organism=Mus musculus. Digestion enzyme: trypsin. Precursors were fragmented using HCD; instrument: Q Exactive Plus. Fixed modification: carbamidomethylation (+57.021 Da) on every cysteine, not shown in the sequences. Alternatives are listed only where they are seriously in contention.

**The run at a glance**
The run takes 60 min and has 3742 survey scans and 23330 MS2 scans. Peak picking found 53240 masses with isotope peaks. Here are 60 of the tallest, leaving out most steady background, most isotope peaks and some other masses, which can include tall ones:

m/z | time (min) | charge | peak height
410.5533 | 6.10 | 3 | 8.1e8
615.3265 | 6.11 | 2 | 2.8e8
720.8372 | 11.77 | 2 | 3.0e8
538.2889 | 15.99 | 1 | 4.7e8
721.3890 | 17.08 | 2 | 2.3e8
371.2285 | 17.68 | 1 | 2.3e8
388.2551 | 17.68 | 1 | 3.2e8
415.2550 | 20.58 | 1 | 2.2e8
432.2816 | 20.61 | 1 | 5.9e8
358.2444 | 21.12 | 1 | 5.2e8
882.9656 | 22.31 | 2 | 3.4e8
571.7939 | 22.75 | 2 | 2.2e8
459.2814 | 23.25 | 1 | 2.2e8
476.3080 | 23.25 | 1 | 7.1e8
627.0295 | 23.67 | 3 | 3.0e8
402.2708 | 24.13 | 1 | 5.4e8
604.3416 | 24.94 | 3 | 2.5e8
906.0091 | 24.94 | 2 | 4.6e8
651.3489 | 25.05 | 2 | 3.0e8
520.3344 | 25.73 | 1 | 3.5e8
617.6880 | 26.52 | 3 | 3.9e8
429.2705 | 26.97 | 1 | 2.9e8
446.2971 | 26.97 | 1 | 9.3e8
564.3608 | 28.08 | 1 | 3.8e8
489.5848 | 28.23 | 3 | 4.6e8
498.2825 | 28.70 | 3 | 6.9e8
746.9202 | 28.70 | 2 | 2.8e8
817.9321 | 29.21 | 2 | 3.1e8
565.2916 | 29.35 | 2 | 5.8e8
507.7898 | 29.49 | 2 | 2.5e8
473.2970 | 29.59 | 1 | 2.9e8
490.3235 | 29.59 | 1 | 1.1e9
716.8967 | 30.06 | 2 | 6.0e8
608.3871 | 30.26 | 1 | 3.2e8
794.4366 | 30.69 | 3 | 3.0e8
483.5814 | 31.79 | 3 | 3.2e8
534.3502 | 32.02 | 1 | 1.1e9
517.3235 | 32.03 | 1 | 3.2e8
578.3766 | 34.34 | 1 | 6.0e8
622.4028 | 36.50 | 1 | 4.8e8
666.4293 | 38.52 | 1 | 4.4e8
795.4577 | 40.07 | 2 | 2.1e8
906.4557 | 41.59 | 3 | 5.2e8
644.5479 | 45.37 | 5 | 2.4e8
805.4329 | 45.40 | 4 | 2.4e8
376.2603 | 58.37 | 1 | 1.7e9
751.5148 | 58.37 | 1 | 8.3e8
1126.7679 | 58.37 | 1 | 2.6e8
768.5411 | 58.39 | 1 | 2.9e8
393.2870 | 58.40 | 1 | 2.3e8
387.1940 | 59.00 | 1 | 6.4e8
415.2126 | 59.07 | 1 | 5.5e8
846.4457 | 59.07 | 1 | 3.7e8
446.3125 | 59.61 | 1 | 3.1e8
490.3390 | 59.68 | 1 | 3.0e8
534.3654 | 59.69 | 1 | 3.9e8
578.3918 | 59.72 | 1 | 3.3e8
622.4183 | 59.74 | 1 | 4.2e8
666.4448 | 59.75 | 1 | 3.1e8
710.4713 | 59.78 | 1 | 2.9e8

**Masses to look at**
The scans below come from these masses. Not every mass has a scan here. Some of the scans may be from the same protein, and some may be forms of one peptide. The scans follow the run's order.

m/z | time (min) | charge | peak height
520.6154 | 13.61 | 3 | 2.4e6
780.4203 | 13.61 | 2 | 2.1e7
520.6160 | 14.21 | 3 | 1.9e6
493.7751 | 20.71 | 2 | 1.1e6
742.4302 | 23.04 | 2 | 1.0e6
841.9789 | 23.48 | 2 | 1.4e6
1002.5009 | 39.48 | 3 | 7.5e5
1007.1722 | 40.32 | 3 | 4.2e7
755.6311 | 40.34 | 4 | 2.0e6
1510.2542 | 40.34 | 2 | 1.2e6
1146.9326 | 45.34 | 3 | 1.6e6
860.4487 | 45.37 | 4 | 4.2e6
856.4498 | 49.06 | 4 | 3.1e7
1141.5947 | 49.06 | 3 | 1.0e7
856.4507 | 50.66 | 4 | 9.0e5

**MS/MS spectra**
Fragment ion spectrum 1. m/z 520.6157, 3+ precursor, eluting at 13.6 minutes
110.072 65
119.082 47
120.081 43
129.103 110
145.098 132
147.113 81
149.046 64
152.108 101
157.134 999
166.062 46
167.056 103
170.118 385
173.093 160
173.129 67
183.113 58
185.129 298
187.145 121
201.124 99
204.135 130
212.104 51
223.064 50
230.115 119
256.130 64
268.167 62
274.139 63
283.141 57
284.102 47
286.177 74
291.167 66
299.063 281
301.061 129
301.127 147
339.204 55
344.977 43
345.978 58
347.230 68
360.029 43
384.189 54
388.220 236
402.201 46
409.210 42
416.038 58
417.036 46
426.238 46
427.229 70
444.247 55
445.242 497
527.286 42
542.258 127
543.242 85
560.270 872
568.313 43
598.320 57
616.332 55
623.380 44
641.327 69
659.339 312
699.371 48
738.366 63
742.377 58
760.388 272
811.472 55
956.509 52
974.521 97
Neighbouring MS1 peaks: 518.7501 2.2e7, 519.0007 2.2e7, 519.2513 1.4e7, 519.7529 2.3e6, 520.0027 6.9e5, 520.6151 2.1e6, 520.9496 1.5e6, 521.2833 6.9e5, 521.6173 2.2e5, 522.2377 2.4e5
Top candidate: AITATQK(hib)TVDGPSGK (confidence 90%)
From: Glyceraldehyde-3-phosphate dehydrogenase (Gapdh, P16858)
Peak labels: 147.113 -> y1 | 204.135 -> y2 | 291.167 -> y3 | 388.220 -> y4 | 445.242 -> y5 | 560.270 -> y6 | 659.339 -> y7 | 760.388 -> y8 | 974.521 -> y9 | 185.129 -> b2 | 286.177 -> b3 | 129.103 -> y1-H2O | 274.139 -> y3-NH3 | 427.229 -> y5-H2O | 542.258 -> y6-H2O | 543.242 -> y6-NH3 | 641.327 -> y7-H2O | 742.377 -> y8-H2O | 956.509 -> y9-H2O | 268.167 -> b3-H2O | 339.204 -> b4-H2O | 568.313 -> b6-H2O | 157.134 -> a2 | 145.098 -> int(TA-CO) | 173.093 -> int(TA) | 173.129 -> int(TV-CO) | 183.113 -> int(TV-H2O) | 201.124 -> int(TV) | 212.104 -> int(TQ-H2O) | 230.115 -> int(TQ) | 402.201 -> int(TATQ) | 426.238 -> int(TQK(hib)-H2O) | 444.247 -> int(TQK(hib))

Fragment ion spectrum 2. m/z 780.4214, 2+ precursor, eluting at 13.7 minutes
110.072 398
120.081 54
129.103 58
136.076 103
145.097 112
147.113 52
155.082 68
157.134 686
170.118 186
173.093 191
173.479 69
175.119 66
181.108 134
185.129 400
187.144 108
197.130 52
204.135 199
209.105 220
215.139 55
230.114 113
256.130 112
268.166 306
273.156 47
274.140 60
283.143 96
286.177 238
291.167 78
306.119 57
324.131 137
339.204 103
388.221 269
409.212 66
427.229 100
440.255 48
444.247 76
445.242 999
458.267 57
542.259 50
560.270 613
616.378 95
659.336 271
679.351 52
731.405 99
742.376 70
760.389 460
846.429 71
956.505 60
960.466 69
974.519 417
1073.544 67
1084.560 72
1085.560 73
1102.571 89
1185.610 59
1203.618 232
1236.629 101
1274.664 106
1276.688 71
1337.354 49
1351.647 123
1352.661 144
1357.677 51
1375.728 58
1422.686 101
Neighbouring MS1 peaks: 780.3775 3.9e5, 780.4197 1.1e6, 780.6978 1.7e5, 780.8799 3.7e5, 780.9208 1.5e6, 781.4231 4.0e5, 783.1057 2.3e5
Same neutral mass as scan 1, at another charge and at about the same time. Shared peaks include scan 1's y2, y3, y4, y5, y6, y7, y8 and y9.
Top candidate: AITATQK(hib)TVDGPSGK (confidence 90%)
From: Glyceraldehyde-3-phosphate dehydrogenase (Gapdh, P16858)
Peak labels: 147.113 -> y1 | 204.135 -> y2 | 291.167 -> y3 | 388.221 -> y4 | 445.242 -> y5 | 560.270 -> y6 | 659.336 -> y7 | 760.389 -> y8 | 974.519 -> y9 | 1102.571 -> y10 | 1203.618 -> y11 | 1274.664 -> y12 | 1375.728 -> y13 | 185.129 -> b2 | 286.177 -> b3 | 458.267 -> b5 | 129.103 -> y1-H2O | 273.156 -> y3-H2O | 274.140 -> y3-NH3 | 427.229 -> y5-H2O | 542.259 -> y6-H2O | 742.376 -> y8-H2O | 956.505 -> y9-H2O | 1084.560 -> y10-H2O | 1085.560 -> y10-NH3 | 1185.610 -> y11-H2O | 679.351 -> y13-H2O(2+) | 268.166 -> b3-H2O | 339.204 -> b4-H2O | 440.255 -> b5-H2O | 157.134 -> a2 | 145.097 -> int(TA-CO) | 155.082 -> int(GP) | 173.093 -> int(TA) | 187.144 -> int(IT-CO) | 197.130 -> int(IT-H2O) | 215.139 -> int(IT) | 230.114 -> int(TQ) | 444.247 -> int(TQK(hib))

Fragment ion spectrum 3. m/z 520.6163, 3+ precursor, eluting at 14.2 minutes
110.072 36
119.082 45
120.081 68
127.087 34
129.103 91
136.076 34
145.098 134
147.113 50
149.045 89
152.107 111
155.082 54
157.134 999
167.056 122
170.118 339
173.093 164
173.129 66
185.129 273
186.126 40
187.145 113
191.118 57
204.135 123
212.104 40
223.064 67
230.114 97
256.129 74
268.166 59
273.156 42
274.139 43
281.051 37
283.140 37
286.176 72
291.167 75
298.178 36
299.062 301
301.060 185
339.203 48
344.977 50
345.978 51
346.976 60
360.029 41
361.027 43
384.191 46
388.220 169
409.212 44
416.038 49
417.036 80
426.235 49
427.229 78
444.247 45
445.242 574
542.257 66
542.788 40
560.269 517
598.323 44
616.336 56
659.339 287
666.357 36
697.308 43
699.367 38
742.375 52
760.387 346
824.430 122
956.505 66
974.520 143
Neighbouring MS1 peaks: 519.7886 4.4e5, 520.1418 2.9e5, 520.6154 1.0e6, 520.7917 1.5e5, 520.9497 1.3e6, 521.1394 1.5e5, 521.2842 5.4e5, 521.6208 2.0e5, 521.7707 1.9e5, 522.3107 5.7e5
The same neutral mass as scan 2, at another charge and at about the same time. Recurring here: scan 2's y2, y3, y4, y5, y6, y7, y8 and y9.
Top candidate: AITATQK(hib)TVDGPSGK (confidence 90%)
From: Glyceraldehyde-3-phosphate dehydrogenase (Gapdh, P16858)
Peak labels: 147.113 -> y1 | 204.135 -> y2 | 291.167 -> y3 | 388.220 -> y4 | 445.242 -> y5 | 560.269 -> y6 | 659.339 -> y7 | 760.387 -> y8 | 974.520 -> y9 | 185.129 -> b2 | 286.176 -> b3 | 129.103 -> y1-H2O | 186.126 -> y2-H2O | 273.156 -> y3-H2O | 274.139 -> y3-NH3 | 427.229 -> y5-H2O | 542.257 -> y6-H2O | 742.375 -> y8-H2O | 956.505 -> y9-H2O | 542.788 -> y10-H2O(2+) | 268.166 -> b3-H2O | 339.203 -> b4-H2O | 157.134 -> a2 | 127.087 -> int(GP-CO) | 145.098 -> int(TA-CO) | 155.082 -> int(GP) | 173.093 -> int(TA) | 212.104 -> int(TQ-H2O) | 230.114 -> int(TQ) | 426.235 -> int(TQK(hib)-H2O) | 444.247 -> int(TQK(hib))

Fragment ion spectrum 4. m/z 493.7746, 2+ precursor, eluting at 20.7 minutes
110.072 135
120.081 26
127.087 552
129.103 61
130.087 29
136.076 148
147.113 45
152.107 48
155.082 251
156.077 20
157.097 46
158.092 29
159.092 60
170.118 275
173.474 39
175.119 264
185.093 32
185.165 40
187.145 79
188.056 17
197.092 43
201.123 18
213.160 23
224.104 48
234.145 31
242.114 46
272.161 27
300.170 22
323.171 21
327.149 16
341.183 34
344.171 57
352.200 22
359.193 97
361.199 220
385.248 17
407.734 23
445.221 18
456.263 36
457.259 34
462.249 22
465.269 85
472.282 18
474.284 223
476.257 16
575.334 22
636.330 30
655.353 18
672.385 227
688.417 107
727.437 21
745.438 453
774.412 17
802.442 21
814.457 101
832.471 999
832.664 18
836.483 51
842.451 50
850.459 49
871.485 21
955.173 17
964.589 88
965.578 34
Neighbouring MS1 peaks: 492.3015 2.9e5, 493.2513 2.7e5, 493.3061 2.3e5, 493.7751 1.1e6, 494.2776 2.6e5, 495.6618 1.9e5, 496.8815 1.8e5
Top candidate: GPSGK(hib)LWR (confidence 90%)
From: Glyceraldehyde-3-phosphate dehydrogenase (Gapdh, P16858)
Peak labels: 175.119 -> y1 | 361.199 -> y2 | 474.284 -> y3 | 688.417 -> y4 | 745.438 -> y5 | 832.471 -> y6 | 465.269 -> y7(2+) | 155.082 -> b2 | 242.114 -> b3 | 158.092 -> y1-NH3 | 344.171 -> y2-NH3 | 457.259 -> y3-NH3 | 814.457 -> y6-H2O | 407.734 -> y6-H2O(2+) | 456.263 -> y7-H2O(2+) | 224.104 -> b3-H2O | 127.087 -> a2 | 157.097 -> int(PS-CO) | 185.093 -> int(PS) | 272.161 -> int(GK(hib)) | 300.170 -> int(LW) | 341.183 -> int(SGK(hib)-H2O) | 359.193 -> int(SGK(hib)) | 385.248 -> int(GK(hib)L) | 472.282 -> int(SGK(hib)L) | 159.092 -> immonium W

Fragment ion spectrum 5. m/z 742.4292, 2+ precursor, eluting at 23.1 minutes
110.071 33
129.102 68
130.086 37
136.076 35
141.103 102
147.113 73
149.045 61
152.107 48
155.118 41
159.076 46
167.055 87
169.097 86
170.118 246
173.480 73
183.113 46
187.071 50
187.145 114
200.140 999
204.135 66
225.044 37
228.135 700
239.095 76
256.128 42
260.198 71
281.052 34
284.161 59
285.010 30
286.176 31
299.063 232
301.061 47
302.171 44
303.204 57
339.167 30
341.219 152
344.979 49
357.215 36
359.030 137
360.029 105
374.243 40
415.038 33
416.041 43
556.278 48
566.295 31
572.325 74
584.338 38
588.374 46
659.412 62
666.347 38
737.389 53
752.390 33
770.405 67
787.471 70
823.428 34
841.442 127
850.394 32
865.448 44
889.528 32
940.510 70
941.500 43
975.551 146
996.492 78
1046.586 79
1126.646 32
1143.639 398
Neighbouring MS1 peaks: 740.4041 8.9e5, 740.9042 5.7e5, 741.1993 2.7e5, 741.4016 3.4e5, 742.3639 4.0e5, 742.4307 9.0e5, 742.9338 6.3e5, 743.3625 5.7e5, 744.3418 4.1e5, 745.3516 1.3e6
Top candidate: NIIPASTGAAK(hib)AVGK (confidence 90%)
From: Glyceraldehyde-3-phosphate dehydrogenase (Gapdh, P16858)
Peak labels: 147.113 -> y1 | 204.135 -> y2 | 303.204 -> y3 | 374.243 -> y4 | 588.374 -> y5 | 659.412 -> y6 | 787.471 -> y8 | 975.551 -> y10 | 1046.586 -> y11 | 1143.639 -> y12 | 572.325 -> y12(2+) | 228.135 -> b2 | 341.219 -> b3 | 129.102 -> y1-H2O | 130.086 -> y1-NH3 | 286.176 -> y3-NH3 | 357.215 -> y4-NH3 | 737.389 -> b8-NH3 | 200.140 -> a2 | 141.103 -> int(PA-CO) | 159.076 -> int(AS) | 169.097 -> int(PA) | 256.128 -> int(PAS)

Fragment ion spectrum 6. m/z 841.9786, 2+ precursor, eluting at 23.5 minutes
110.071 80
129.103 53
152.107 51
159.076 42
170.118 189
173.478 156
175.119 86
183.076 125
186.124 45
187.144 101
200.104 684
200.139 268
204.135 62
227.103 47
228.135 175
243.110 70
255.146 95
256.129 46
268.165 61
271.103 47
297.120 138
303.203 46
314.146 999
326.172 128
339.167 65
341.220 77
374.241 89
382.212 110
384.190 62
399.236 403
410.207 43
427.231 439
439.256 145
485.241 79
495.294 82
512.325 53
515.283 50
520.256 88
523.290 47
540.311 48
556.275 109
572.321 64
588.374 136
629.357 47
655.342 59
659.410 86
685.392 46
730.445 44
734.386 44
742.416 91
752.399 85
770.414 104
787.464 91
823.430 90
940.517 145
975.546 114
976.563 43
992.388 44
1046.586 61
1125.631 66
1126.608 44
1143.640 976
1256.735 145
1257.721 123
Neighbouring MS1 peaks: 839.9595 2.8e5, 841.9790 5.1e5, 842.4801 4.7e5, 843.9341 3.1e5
Against scan 5, the neutral mass is about 199.10 Da heavier. The peaks in common include that scan's y4, y5, y6, y8, y10, y11, y12 and y12(2+). Moved by the same mass: that scan's b2 to 427.231 (b4 here), b3 to 540.311 (b5 here).
Top candidate: AQNIIPASTGAAK(hib)AVGK (confidence 90%)
From: Glyceraldehyde-3-phosphate dehydrogenase (Gapdh, P16858)
Peak labels: 204.135 -> y2 | 303.203 -> y3 | 374.241 -> y4 | 588.374 -> y5 | 659.410 -> y6 | 730.445 -> y7 | 787.464 -> y8 | 975.546 -> y10 | 1046.586 -> y11 | 1143.640 -> y12 | 572.321 -> y12(2+) | 1256.735 -> y13 | 200.104 -> b2 | 314.146 -> b3 | 427.231 -> b4 | 540.311 -> b5 | 129.103 -> y1-H2O | 186.124 -> y2-H2O | 515.283 -> y11-NH3(2+) | 1125.631 -> y12-H2O | 1126.608 -> y12-NH3 | 183.076 -> b2-NH3 | 297.120 -> b3-NH3 | 410.207 -> b4-NH3 | 523.290 -> b5-NH3 | 399.236 -> a4 | 159.076 -> int(AS) | 200.139 -> int(NI-CO) | 228.135 -> int(NI) | 243.110 -> int(QN) | 256.129 -> int(PAS) | 341.220 -> int(NII)

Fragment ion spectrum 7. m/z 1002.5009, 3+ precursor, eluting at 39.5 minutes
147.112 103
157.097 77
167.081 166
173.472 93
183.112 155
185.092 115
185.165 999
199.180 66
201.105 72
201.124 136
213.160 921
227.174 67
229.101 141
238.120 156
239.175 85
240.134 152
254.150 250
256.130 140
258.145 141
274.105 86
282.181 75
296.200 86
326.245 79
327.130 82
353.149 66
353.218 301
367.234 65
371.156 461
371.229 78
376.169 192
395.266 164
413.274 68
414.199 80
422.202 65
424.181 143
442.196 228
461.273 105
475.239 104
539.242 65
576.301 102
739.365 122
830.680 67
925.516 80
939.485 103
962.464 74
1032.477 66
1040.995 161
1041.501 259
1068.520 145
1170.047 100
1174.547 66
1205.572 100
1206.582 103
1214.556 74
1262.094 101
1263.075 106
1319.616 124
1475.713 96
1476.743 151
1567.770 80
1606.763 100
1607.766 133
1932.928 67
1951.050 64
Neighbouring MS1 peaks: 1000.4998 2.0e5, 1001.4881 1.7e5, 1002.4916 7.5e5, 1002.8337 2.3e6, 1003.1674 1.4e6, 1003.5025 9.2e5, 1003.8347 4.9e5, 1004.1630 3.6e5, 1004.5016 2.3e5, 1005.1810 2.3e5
Top candidate: VIISAPSADAPMFVMGVNHEK(lac)YDNSLK (confidence 90%)
From: Glyceraldehyde-3-phosphate dehydrogenase (Gapdh, P16858)
Peak labels: 147.112 -> y1 | 461.273 -> y4 | 576.301 -> y5 | 739.365 -> y6 | 939.485 -> y7 | 1068.520 -> y8 | 1205.572 -> y9 | 1319.616 -> y10 | 1475.713 -> y12 | 1606.763 -> y13 | 1040.995 -> y17(2+) | 213.160 -> b2 | 326.245 -> b3 | 413.274 -> b4 | 925.516 -> b10 | 1032.477 -> y17-NH3(2+) | 395.266 -> b4-H2O | 1206.582 -> b22-H2O(2+) | 185.165 -> a2 | 157.097 -> int(GV) | 167.081 -> int(PS-H2O) | 183.112 -> int(IS-H2O) | 185.092 -> int(PS) | 199.180 -> int(II-CO) | 201.105 -> int(PM-CO) | 201.124 -> int(IS) | 227.174 -> int(II) | 229.101 -> int(PM) | 238.120 -> int(SAP-H2O) | 256.130 -> int(SAP) | 274.105 -> int(SAD) | 371.156 -> int(PSAD) | 376.169 -> int(PMF) | 442.196 -> int(PSADA) | 475.239 -> int(PMFV) | 1041.501 -> y17(2+)+i | 1607.766 -> y13+i

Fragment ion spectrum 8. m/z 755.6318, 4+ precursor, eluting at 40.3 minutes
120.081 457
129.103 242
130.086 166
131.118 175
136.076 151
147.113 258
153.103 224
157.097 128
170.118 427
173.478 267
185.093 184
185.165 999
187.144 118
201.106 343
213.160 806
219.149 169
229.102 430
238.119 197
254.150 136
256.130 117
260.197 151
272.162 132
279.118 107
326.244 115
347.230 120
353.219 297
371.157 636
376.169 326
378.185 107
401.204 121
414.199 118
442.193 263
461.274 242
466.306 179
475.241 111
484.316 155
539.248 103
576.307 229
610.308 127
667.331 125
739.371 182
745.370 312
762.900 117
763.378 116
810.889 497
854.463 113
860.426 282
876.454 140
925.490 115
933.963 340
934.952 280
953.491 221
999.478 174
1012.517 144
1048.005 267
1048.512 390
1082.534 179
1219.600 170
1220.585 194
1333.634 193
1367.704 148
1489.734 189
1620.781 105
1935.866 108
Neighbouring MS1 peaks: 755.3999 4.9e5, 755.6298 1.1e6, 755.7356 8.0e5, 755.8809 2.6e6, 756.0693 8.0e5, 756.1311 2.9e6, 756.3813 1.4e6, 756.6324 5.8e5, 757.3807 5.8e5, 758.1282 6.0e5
Against scan 7, this peptide measures about 14.02 Da heavier. Recurring here: scan 7's b2, b3, y1, y4, y5 and y6. Shifted by that mass: scan 7's y7 to 953.491, y8 to 1082.534, y9 to 1219.600, y10 to 1333.634, y12 to 1489.734.
Top candidate: VIISAPSADAPMFVMGVNHEK(hib)YDNSLK (confidence 90%)
From: Glyceraldehyde-3-phosphate dehydrogenase (Gapdh, P16858)
Peak labels: 147.113 -> y1 | 260.197 -> y2 | 347.230 -> y3 | 461.274 -> y4 | 576.307 -> y5 | 739.371 -> y6 | 953.491 -> y7 | 1082.534 -> y8 | 1219.600 -> y9 | 610.308 -> y9(2+) | 1333.634 -> y10 | 667.331 -> y10(2+) | 1489.734 -> y12 | 745.370 -> y12(2+) | 1620.781 -> y13 | 810.889 -> y13(2+) | 860.426 -> y14(2+) | 933.963 -> y15(2+) | 999.478 -> y16(2+) | 1048.005 -> y17(2+) | 213.160 -> b2 | 326.244 -> b3 | 484.316 -> b5 | 854.463 -> b9 | 925.490 -> b10 | 129.103 -> y1-H2O | 130.086 -> y1-NH3 | 466.306 -> b5-H2O | 185.165 -> a2 | 157.097 -> int(GV) | 185.093 -> int(PS) | 201.106 -> int(PM-CO) | 229.102 -> int(PM) | 238.119 -> int(SAP-H2O) | 254.150 -> int(ISA-H2O) | 256.130 -> int(SAP) | 272.162 -> int(ISA) | 279.118 -> int(MF) | 371.157 -> int(PSAD) | 376.169 -> int(PMF) | 378.185 -> int(MFV) | 442.193 -> int(PSADA) | 475.241 -> int(PMFV) | 539.248 -> int(PSADAP) | 120.081 -> immonium F | 136.076 -> immonium Y | 1048.512 -> y17(2+)+i

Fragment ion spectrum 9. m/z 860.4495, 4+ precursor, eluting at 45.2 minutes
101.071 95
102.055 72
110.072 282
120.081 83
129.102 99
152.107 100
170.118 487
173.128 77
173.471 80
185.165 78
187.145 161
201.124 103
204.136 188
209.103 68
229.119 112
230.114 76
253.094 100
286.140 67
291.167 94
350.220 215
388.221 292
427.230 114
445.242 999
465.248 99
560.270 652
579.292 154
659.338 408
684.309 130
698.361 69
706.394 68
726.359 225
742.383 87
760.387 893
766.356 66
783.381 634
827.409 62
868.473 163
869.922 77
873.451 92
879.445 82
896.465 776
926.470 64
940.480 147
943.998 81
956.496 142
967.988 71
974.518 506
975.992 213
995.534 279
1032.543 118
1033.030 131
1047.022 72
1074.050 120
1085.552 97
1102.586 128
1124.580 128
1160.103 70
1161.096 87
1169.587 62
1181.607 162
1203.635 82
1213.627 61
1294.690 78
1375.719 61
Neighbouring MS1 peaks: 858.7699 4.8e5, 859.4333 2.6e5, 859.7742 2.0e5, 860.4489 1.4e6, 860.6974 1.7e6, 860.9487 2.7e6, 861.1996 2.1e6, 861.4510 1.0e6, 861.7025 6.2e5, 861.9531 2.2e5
Against scan 2, the neutral mass is about 1878.94 Da heavier. The peaks in common include scan 2's y5, y6, y7, y8, y9, y10, y11 and y13.
Top candidate: VIHDNFGIVEGLM(ox)TTVHAITATQK(hib)TVDGPSGK (confidence 90%)
From: Glyceraldehyde-3-phosphate dehydrogenase (Gapdh, P16858)
Peak labels: 204.136 -> y2 | 291.167 -> y3 | 388.221 -> y4 | 445.242 -> y5 | 560.270 -> y6 | 659.338 -> y7 | 760.387 -> y8 | 974.518 -> y9 | 1102.586 -> y10 | 1203.635 -> y11 | 1375.719 -> y13 | 350.220 -> b3 | 465.248 -> b4 | 579.292 -> b5 | 726.359 -> b6 | 783.381 -> b7 | 896.465 -> b8 | 995.534 -> b9 | 1124.580 -> b10 | 1181.607 -> b11 | 1294.690 -> b12 | 940.480 -> b17(2+) | 975.992 -> b18(2+) | 1032.543 -> b19(2+) | 129.102 -> y1-H2O | 427.230 -> y5-H2O | 742.383 -> y8-H2O | 1085.552 -> y10-NH3 | 1213.627 -> y23-H2O(2+) | 766.356 -> b7-NH3 | 879.445 -> b8-NH3 | 1074.050 -> b20-H2O(2+) | 1160.103 -> b22-H2O(2+) | 185.165 -> a2 | 698.361 -> a6 | 868.473 -> a8 | 173.128 -> int(TV-CO) | 201.124 -> int(TV) | 209.103 -> int(HA) | 229.119 -> int(VE) | 230.114 -> int(TQ) | 253.094 -> int(HD) | 286.140 -> int(VEG) | 101.071 -> immonium Q | 102.055 -> immonium E | 110.072 -> immonium H | 120.081 -> immonium F

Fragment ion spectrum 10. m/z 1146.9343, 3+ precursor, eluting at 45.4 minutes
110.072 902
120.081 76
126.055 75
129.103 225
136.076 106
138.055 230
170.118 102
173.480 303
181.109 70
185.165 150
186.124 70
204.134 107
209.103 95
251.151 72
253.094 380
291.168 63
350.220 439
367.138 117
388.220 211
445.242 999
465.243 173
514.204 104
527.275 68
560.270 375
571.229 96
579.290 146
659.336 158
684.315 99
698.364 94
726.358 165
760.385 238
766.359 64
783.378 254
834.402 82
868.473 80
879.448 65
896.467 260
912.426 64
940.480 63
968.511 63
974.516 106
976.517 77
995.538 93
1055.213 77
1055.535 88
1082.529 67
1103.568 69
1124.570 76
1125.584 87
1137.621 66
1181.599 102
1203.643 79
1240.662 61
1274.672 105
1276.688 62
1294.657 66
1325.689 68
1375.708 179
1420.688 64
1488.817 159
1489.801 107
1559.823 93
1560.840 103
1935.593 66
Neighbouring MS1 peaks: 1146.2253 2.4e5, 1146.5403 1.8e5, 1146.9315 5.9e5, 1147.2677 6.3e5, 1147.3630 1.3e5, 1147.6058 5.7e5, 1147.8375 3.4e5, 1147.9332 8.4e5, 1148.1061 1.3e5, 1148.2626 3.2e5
Same neutral mass as scan 9, at another charge and at about the same time. Shared peaks include scan 9's y4, y5, y6, y7, y8, y9, y11 and y13.
Top candidate: VIHDNFGIVEGLM(ox)TTVHAITATQK(hib)TVDGPSGK (confidence 90%)
From: Glyceraldehyde-3-phosphate dehydrogenase (Gapdh, P16858)
Peak labels: 204.134 -> y2 | 291.168 -> y3 | 388.220 -> y4 | 445.242 -> y5 | 560.270 -> y6 | 659.336 -> y7 | 760.385 -> y8 | 974.516 -> y9 | 1203.643 -> y11 | 1274.672 -> y12 | 1375.708 -> y13 | 1488.817 -> y14 | 1559.823 -> y15 | 350.220 -> b3 | 465.243 -> b4 | 579.290 -> b5 | 726.358 -> b6 | 783.378 -> b7 | 896.467 -> b8 | 995.538 -> b9 | 1124.570 -> b10 | 1181.599 -> b11 | 940.480 -> b17(2+) | 129.103 -> y1-H2O | 186.124 -> y2-H2O | 766.359 -> b7-NH3 | 879.448 -> b8-NH3 | 1276.688 -> b12-H2O | 185.165 -> a2 | 698.364 -> a6 | 868.473 -> a8 | 181.109 -> int(HA-CO) | 209.103 -> int(HA) | 251.151 -> int(IH) | 253.094 -> int(HD) | 367.138 -> int(HDN) | 514.204 -> int(HDNF) | 110.072 -> immonium H | 120.081 -> immonium F

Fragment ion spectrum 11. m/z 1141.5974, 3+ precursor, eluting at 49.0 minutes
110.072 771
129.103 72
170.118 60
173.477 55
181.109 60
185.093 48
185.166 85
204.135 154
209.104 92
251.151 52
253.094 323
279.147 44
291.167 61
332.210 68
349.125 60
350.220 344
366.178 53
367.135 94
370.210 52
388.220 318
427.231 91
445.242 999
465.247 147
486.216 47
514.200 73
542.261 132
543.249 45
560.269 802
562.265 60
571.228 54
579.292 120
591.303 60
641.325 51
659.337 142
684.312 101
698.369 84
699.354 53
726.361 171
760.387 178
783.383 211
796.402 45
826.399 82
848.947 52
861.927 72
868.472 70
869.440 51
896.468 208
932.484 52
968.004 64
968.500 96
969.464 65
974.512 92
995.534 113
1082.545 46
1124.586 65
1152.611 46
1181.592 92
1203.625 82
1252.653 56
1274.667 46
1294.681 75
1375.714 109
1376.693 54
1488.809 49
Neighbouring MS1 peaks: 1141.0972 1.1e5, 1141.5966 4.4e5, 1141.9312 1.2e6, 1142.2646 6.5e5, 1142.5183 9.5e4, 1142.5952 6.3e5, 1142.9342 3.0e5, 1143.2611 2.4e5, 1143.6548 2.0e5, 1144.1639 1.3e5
Against scan 9, the neutral mass is about 16.00 Da lighter. Recurring here: that scan's y4, y5, y6, y7, y8, y9, y11 and y13. Moved by the same mass, divided by the ion's charge: that scan's b17(2+) to 932.484, b18(2+) to 968.004.
Top candidate: VIHDNFGIVEGLMTTVHAITATQK(hib)TVDGPSGK (confidence 90%)
From: Glyceraldehyde-3-phosphate dehydrogenase (Gapdh, P16858)
Peak labels: 204.135 -> y2 | 291.167 -> y3 | 388.220 -> y4 | 445.242 -> y5 | 560.269 -> y6 | 659.337 -> y7 | 760.387 -> y8 | 974.512 -> y9 | 1203.625 -> y11 | 1274.667 -> y12 | 1375.714 -> y13 | 1488.809 -> y14 | 848.947 -> y16(2+) | 350.220 -> b3 | 465.247 -> b4 | 579.292 -> b5 | 726.361 -> b6 | 783.383 -> b7 | 896.468 -> b8 | 995.534 -> b9 | 1124.586 -> b10 | 1181.592 -> b11 | 591.303 -> b11(2+) | 1294.681 -> b12 | 932.484 -> b17(2+) | 968.004 -> b18(2+) | 129.103 -> y1-H2O | 370.210 -> y4-H2O | 427.231 -> y5-H2O | 542.261 -> y6-H2O | 543.249 -> y6-NH3 | 641.325 -> y7-H2O | 332.210 -> b3-H2O | 562.265 -> b5-NH3 | 185.166 -> a2 | 698.369 -> a6 | 868.472 -> a8 | 181.109 -> int(HA-CO) | 185.093 -> int(PS) | 209.104 -> int(HA) | 251.151 -> int(IH) | 253.094 -> int(HD) | 366.178 -> int(IHD) | 367.135 -> int(HDN) | 110.072 -> immonium H | 968.500 -> b18(2+)+i

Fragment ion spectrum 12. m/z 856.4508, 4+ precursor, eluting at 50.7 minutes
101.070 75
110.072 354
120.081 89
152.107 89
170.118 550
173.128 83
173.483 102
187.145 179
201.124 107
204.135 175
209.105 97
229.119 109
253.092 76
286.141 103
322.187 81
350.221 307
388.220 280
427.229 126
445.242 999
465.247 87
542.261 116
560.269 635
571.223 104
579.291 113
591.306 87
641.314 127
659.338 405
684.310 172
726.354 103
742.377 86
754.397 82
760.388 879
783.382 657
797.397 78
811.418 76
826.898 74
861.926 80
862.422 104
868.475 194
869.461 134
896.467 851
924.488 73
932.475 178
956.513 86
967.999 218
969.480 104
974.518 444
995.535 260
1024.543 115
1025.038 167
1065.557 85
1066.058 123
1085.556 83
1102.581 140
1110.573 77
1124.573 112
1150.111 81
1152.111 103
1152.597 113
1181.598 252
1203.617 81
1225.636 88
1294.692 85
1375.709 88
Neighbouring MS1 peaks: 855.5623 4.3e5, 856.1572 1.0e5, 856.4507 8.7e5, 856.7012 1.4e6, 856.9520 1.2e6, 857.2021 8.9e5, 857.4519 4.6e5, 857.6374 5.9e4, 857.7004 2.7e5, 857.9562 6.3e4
Same neutral mass as scan 11, in a different charge state, but 2 min later. Shared peaks include scan 11's y4, y5, y6, y7, y8, y9, y11 and y13.
Top candidate: VIHDNFGIVEGLMTTVHAITATQK(hib)TVDGPSGK (confidence 90%)
From: Glyceraldehyde-3-phosphate dehydrogenase (Gapdh, P16858)
Peak labels: 204.135 -> y2 | 388.220 -> y4 | 445.242 -> y5 | 560.269 -> y6 | 659.338 -> y7 | 760.388 -> y8 | 974.518 -> y9 | 1102.581 -> y10 | 1203.617 -> y11 | 1375.709 -> y13 | 1150.111 -> y22(2+) | 350.221 -> b3 | 465.247 -> b4 | 579.291 -> b5 | 726.354 -> b6 | 783.382 -> b7 | 896.467 -> b8 | 995.535 -> b9 | 1124.573 -> b10 | 1181.598 -> b11 | 591.306 -> b11(2+) | 1294.692 -> b12 | 932.475 -> b17(2+) | 967.999 -> b18(2+) | 1024.543 -> b19(2+) | 1110.573 -> b21(2+) | 427.229 -> y5-H2O | 542.261 -> y6-H2O | 742.377 -> y8-H2O | 956.513 -> y9-H2O | 1085.556 -> y10-NH3 | 1066.058 -> b20-H2O(2+) | 1152.111 -> b22-H2O(2+) | 1152.597 -> b22-NH3(2+) | 868.475 -> a8 | 173.128 -> int(TV-CO) | 201.124 -> int(TV) | 209.105 -> int(HA) | 229.119 -> int(VE) | 253.092 -> int(HD) | 286.141 -> int(VEG) | 322.187 -> int(HAI) | 101.070 -> immonium Q | 110.072 -> immonium H | 120.081 -> immonium F | 1025.038 -> b19(2+)+i

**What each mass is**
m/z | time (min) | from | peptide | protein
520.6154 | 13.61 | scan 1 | AITATQK(hib)TVDGPSGK | Gapdh
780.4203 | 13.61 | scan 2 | AITATQK(hib)TVDGPSGK | Gapdh
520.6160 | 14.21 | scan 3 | AITATQK(hib)TVDGPSGK | Gapdh
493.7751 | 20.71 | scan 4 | GPSGK(hib)LWR | Gapdh
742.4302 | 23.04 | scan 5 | NIIPASTGAAK(hib)AVGK | Gapdh
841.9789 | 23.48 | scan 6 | AQNIIPASTGAAK(hib)AVGK | Gapdh
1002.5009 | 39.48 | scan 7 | VIISAPSADAPMFVMGVNHEK(lac)YDNSLK | Gapdh
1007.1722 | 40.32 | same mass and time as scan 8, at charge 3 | VIISAPSADAPMFVMGVNHEK(hib)YDNSLK | Gapdh
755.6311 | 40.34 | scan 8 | VIISAPSADAPMFVMGVNHEK(hib)YDNSLK | Gapdh
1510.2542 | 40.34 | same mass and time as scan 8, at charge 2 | VIISAPSADAPMFVMGVNHEK(hib)YDNSLK | Gapdh
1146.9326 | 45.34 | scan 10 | VIHDNFGIVEGLM(ox)TTVHAITATQK(hib)TVDGPSGK | Gapdh
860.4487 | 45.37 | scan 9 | VIHDNFGIVEGLM(ox)TTVHAITATQK(hib)TVDGPSGK | Gapdh
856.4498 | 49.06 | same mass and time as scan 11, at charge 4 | VIHDNFGIVEGLMTTVHAITATQK(hib)TVDGPSGK | Gapdh
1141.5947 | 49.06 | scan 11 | VIHDNFGIVEGLMTTVHAITATQK(hib)TVDGPSGK | Gapdh
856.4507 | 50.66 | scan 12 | VIHDNFGIVEGLMTTVHAITATQK(hib)TVDGPSGK | Gapdh

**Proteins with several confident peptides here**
- Scans 1, 2, 3, 4, 5, 6, 7, 8, 9, 10, 11 and 12: 6 peptides of Glyceraldehyde-3-phosphate dehydrogenase (Gapdh, P16858). These scans cover residues 117-143, 161-195 and 201-217 of its 333 residues.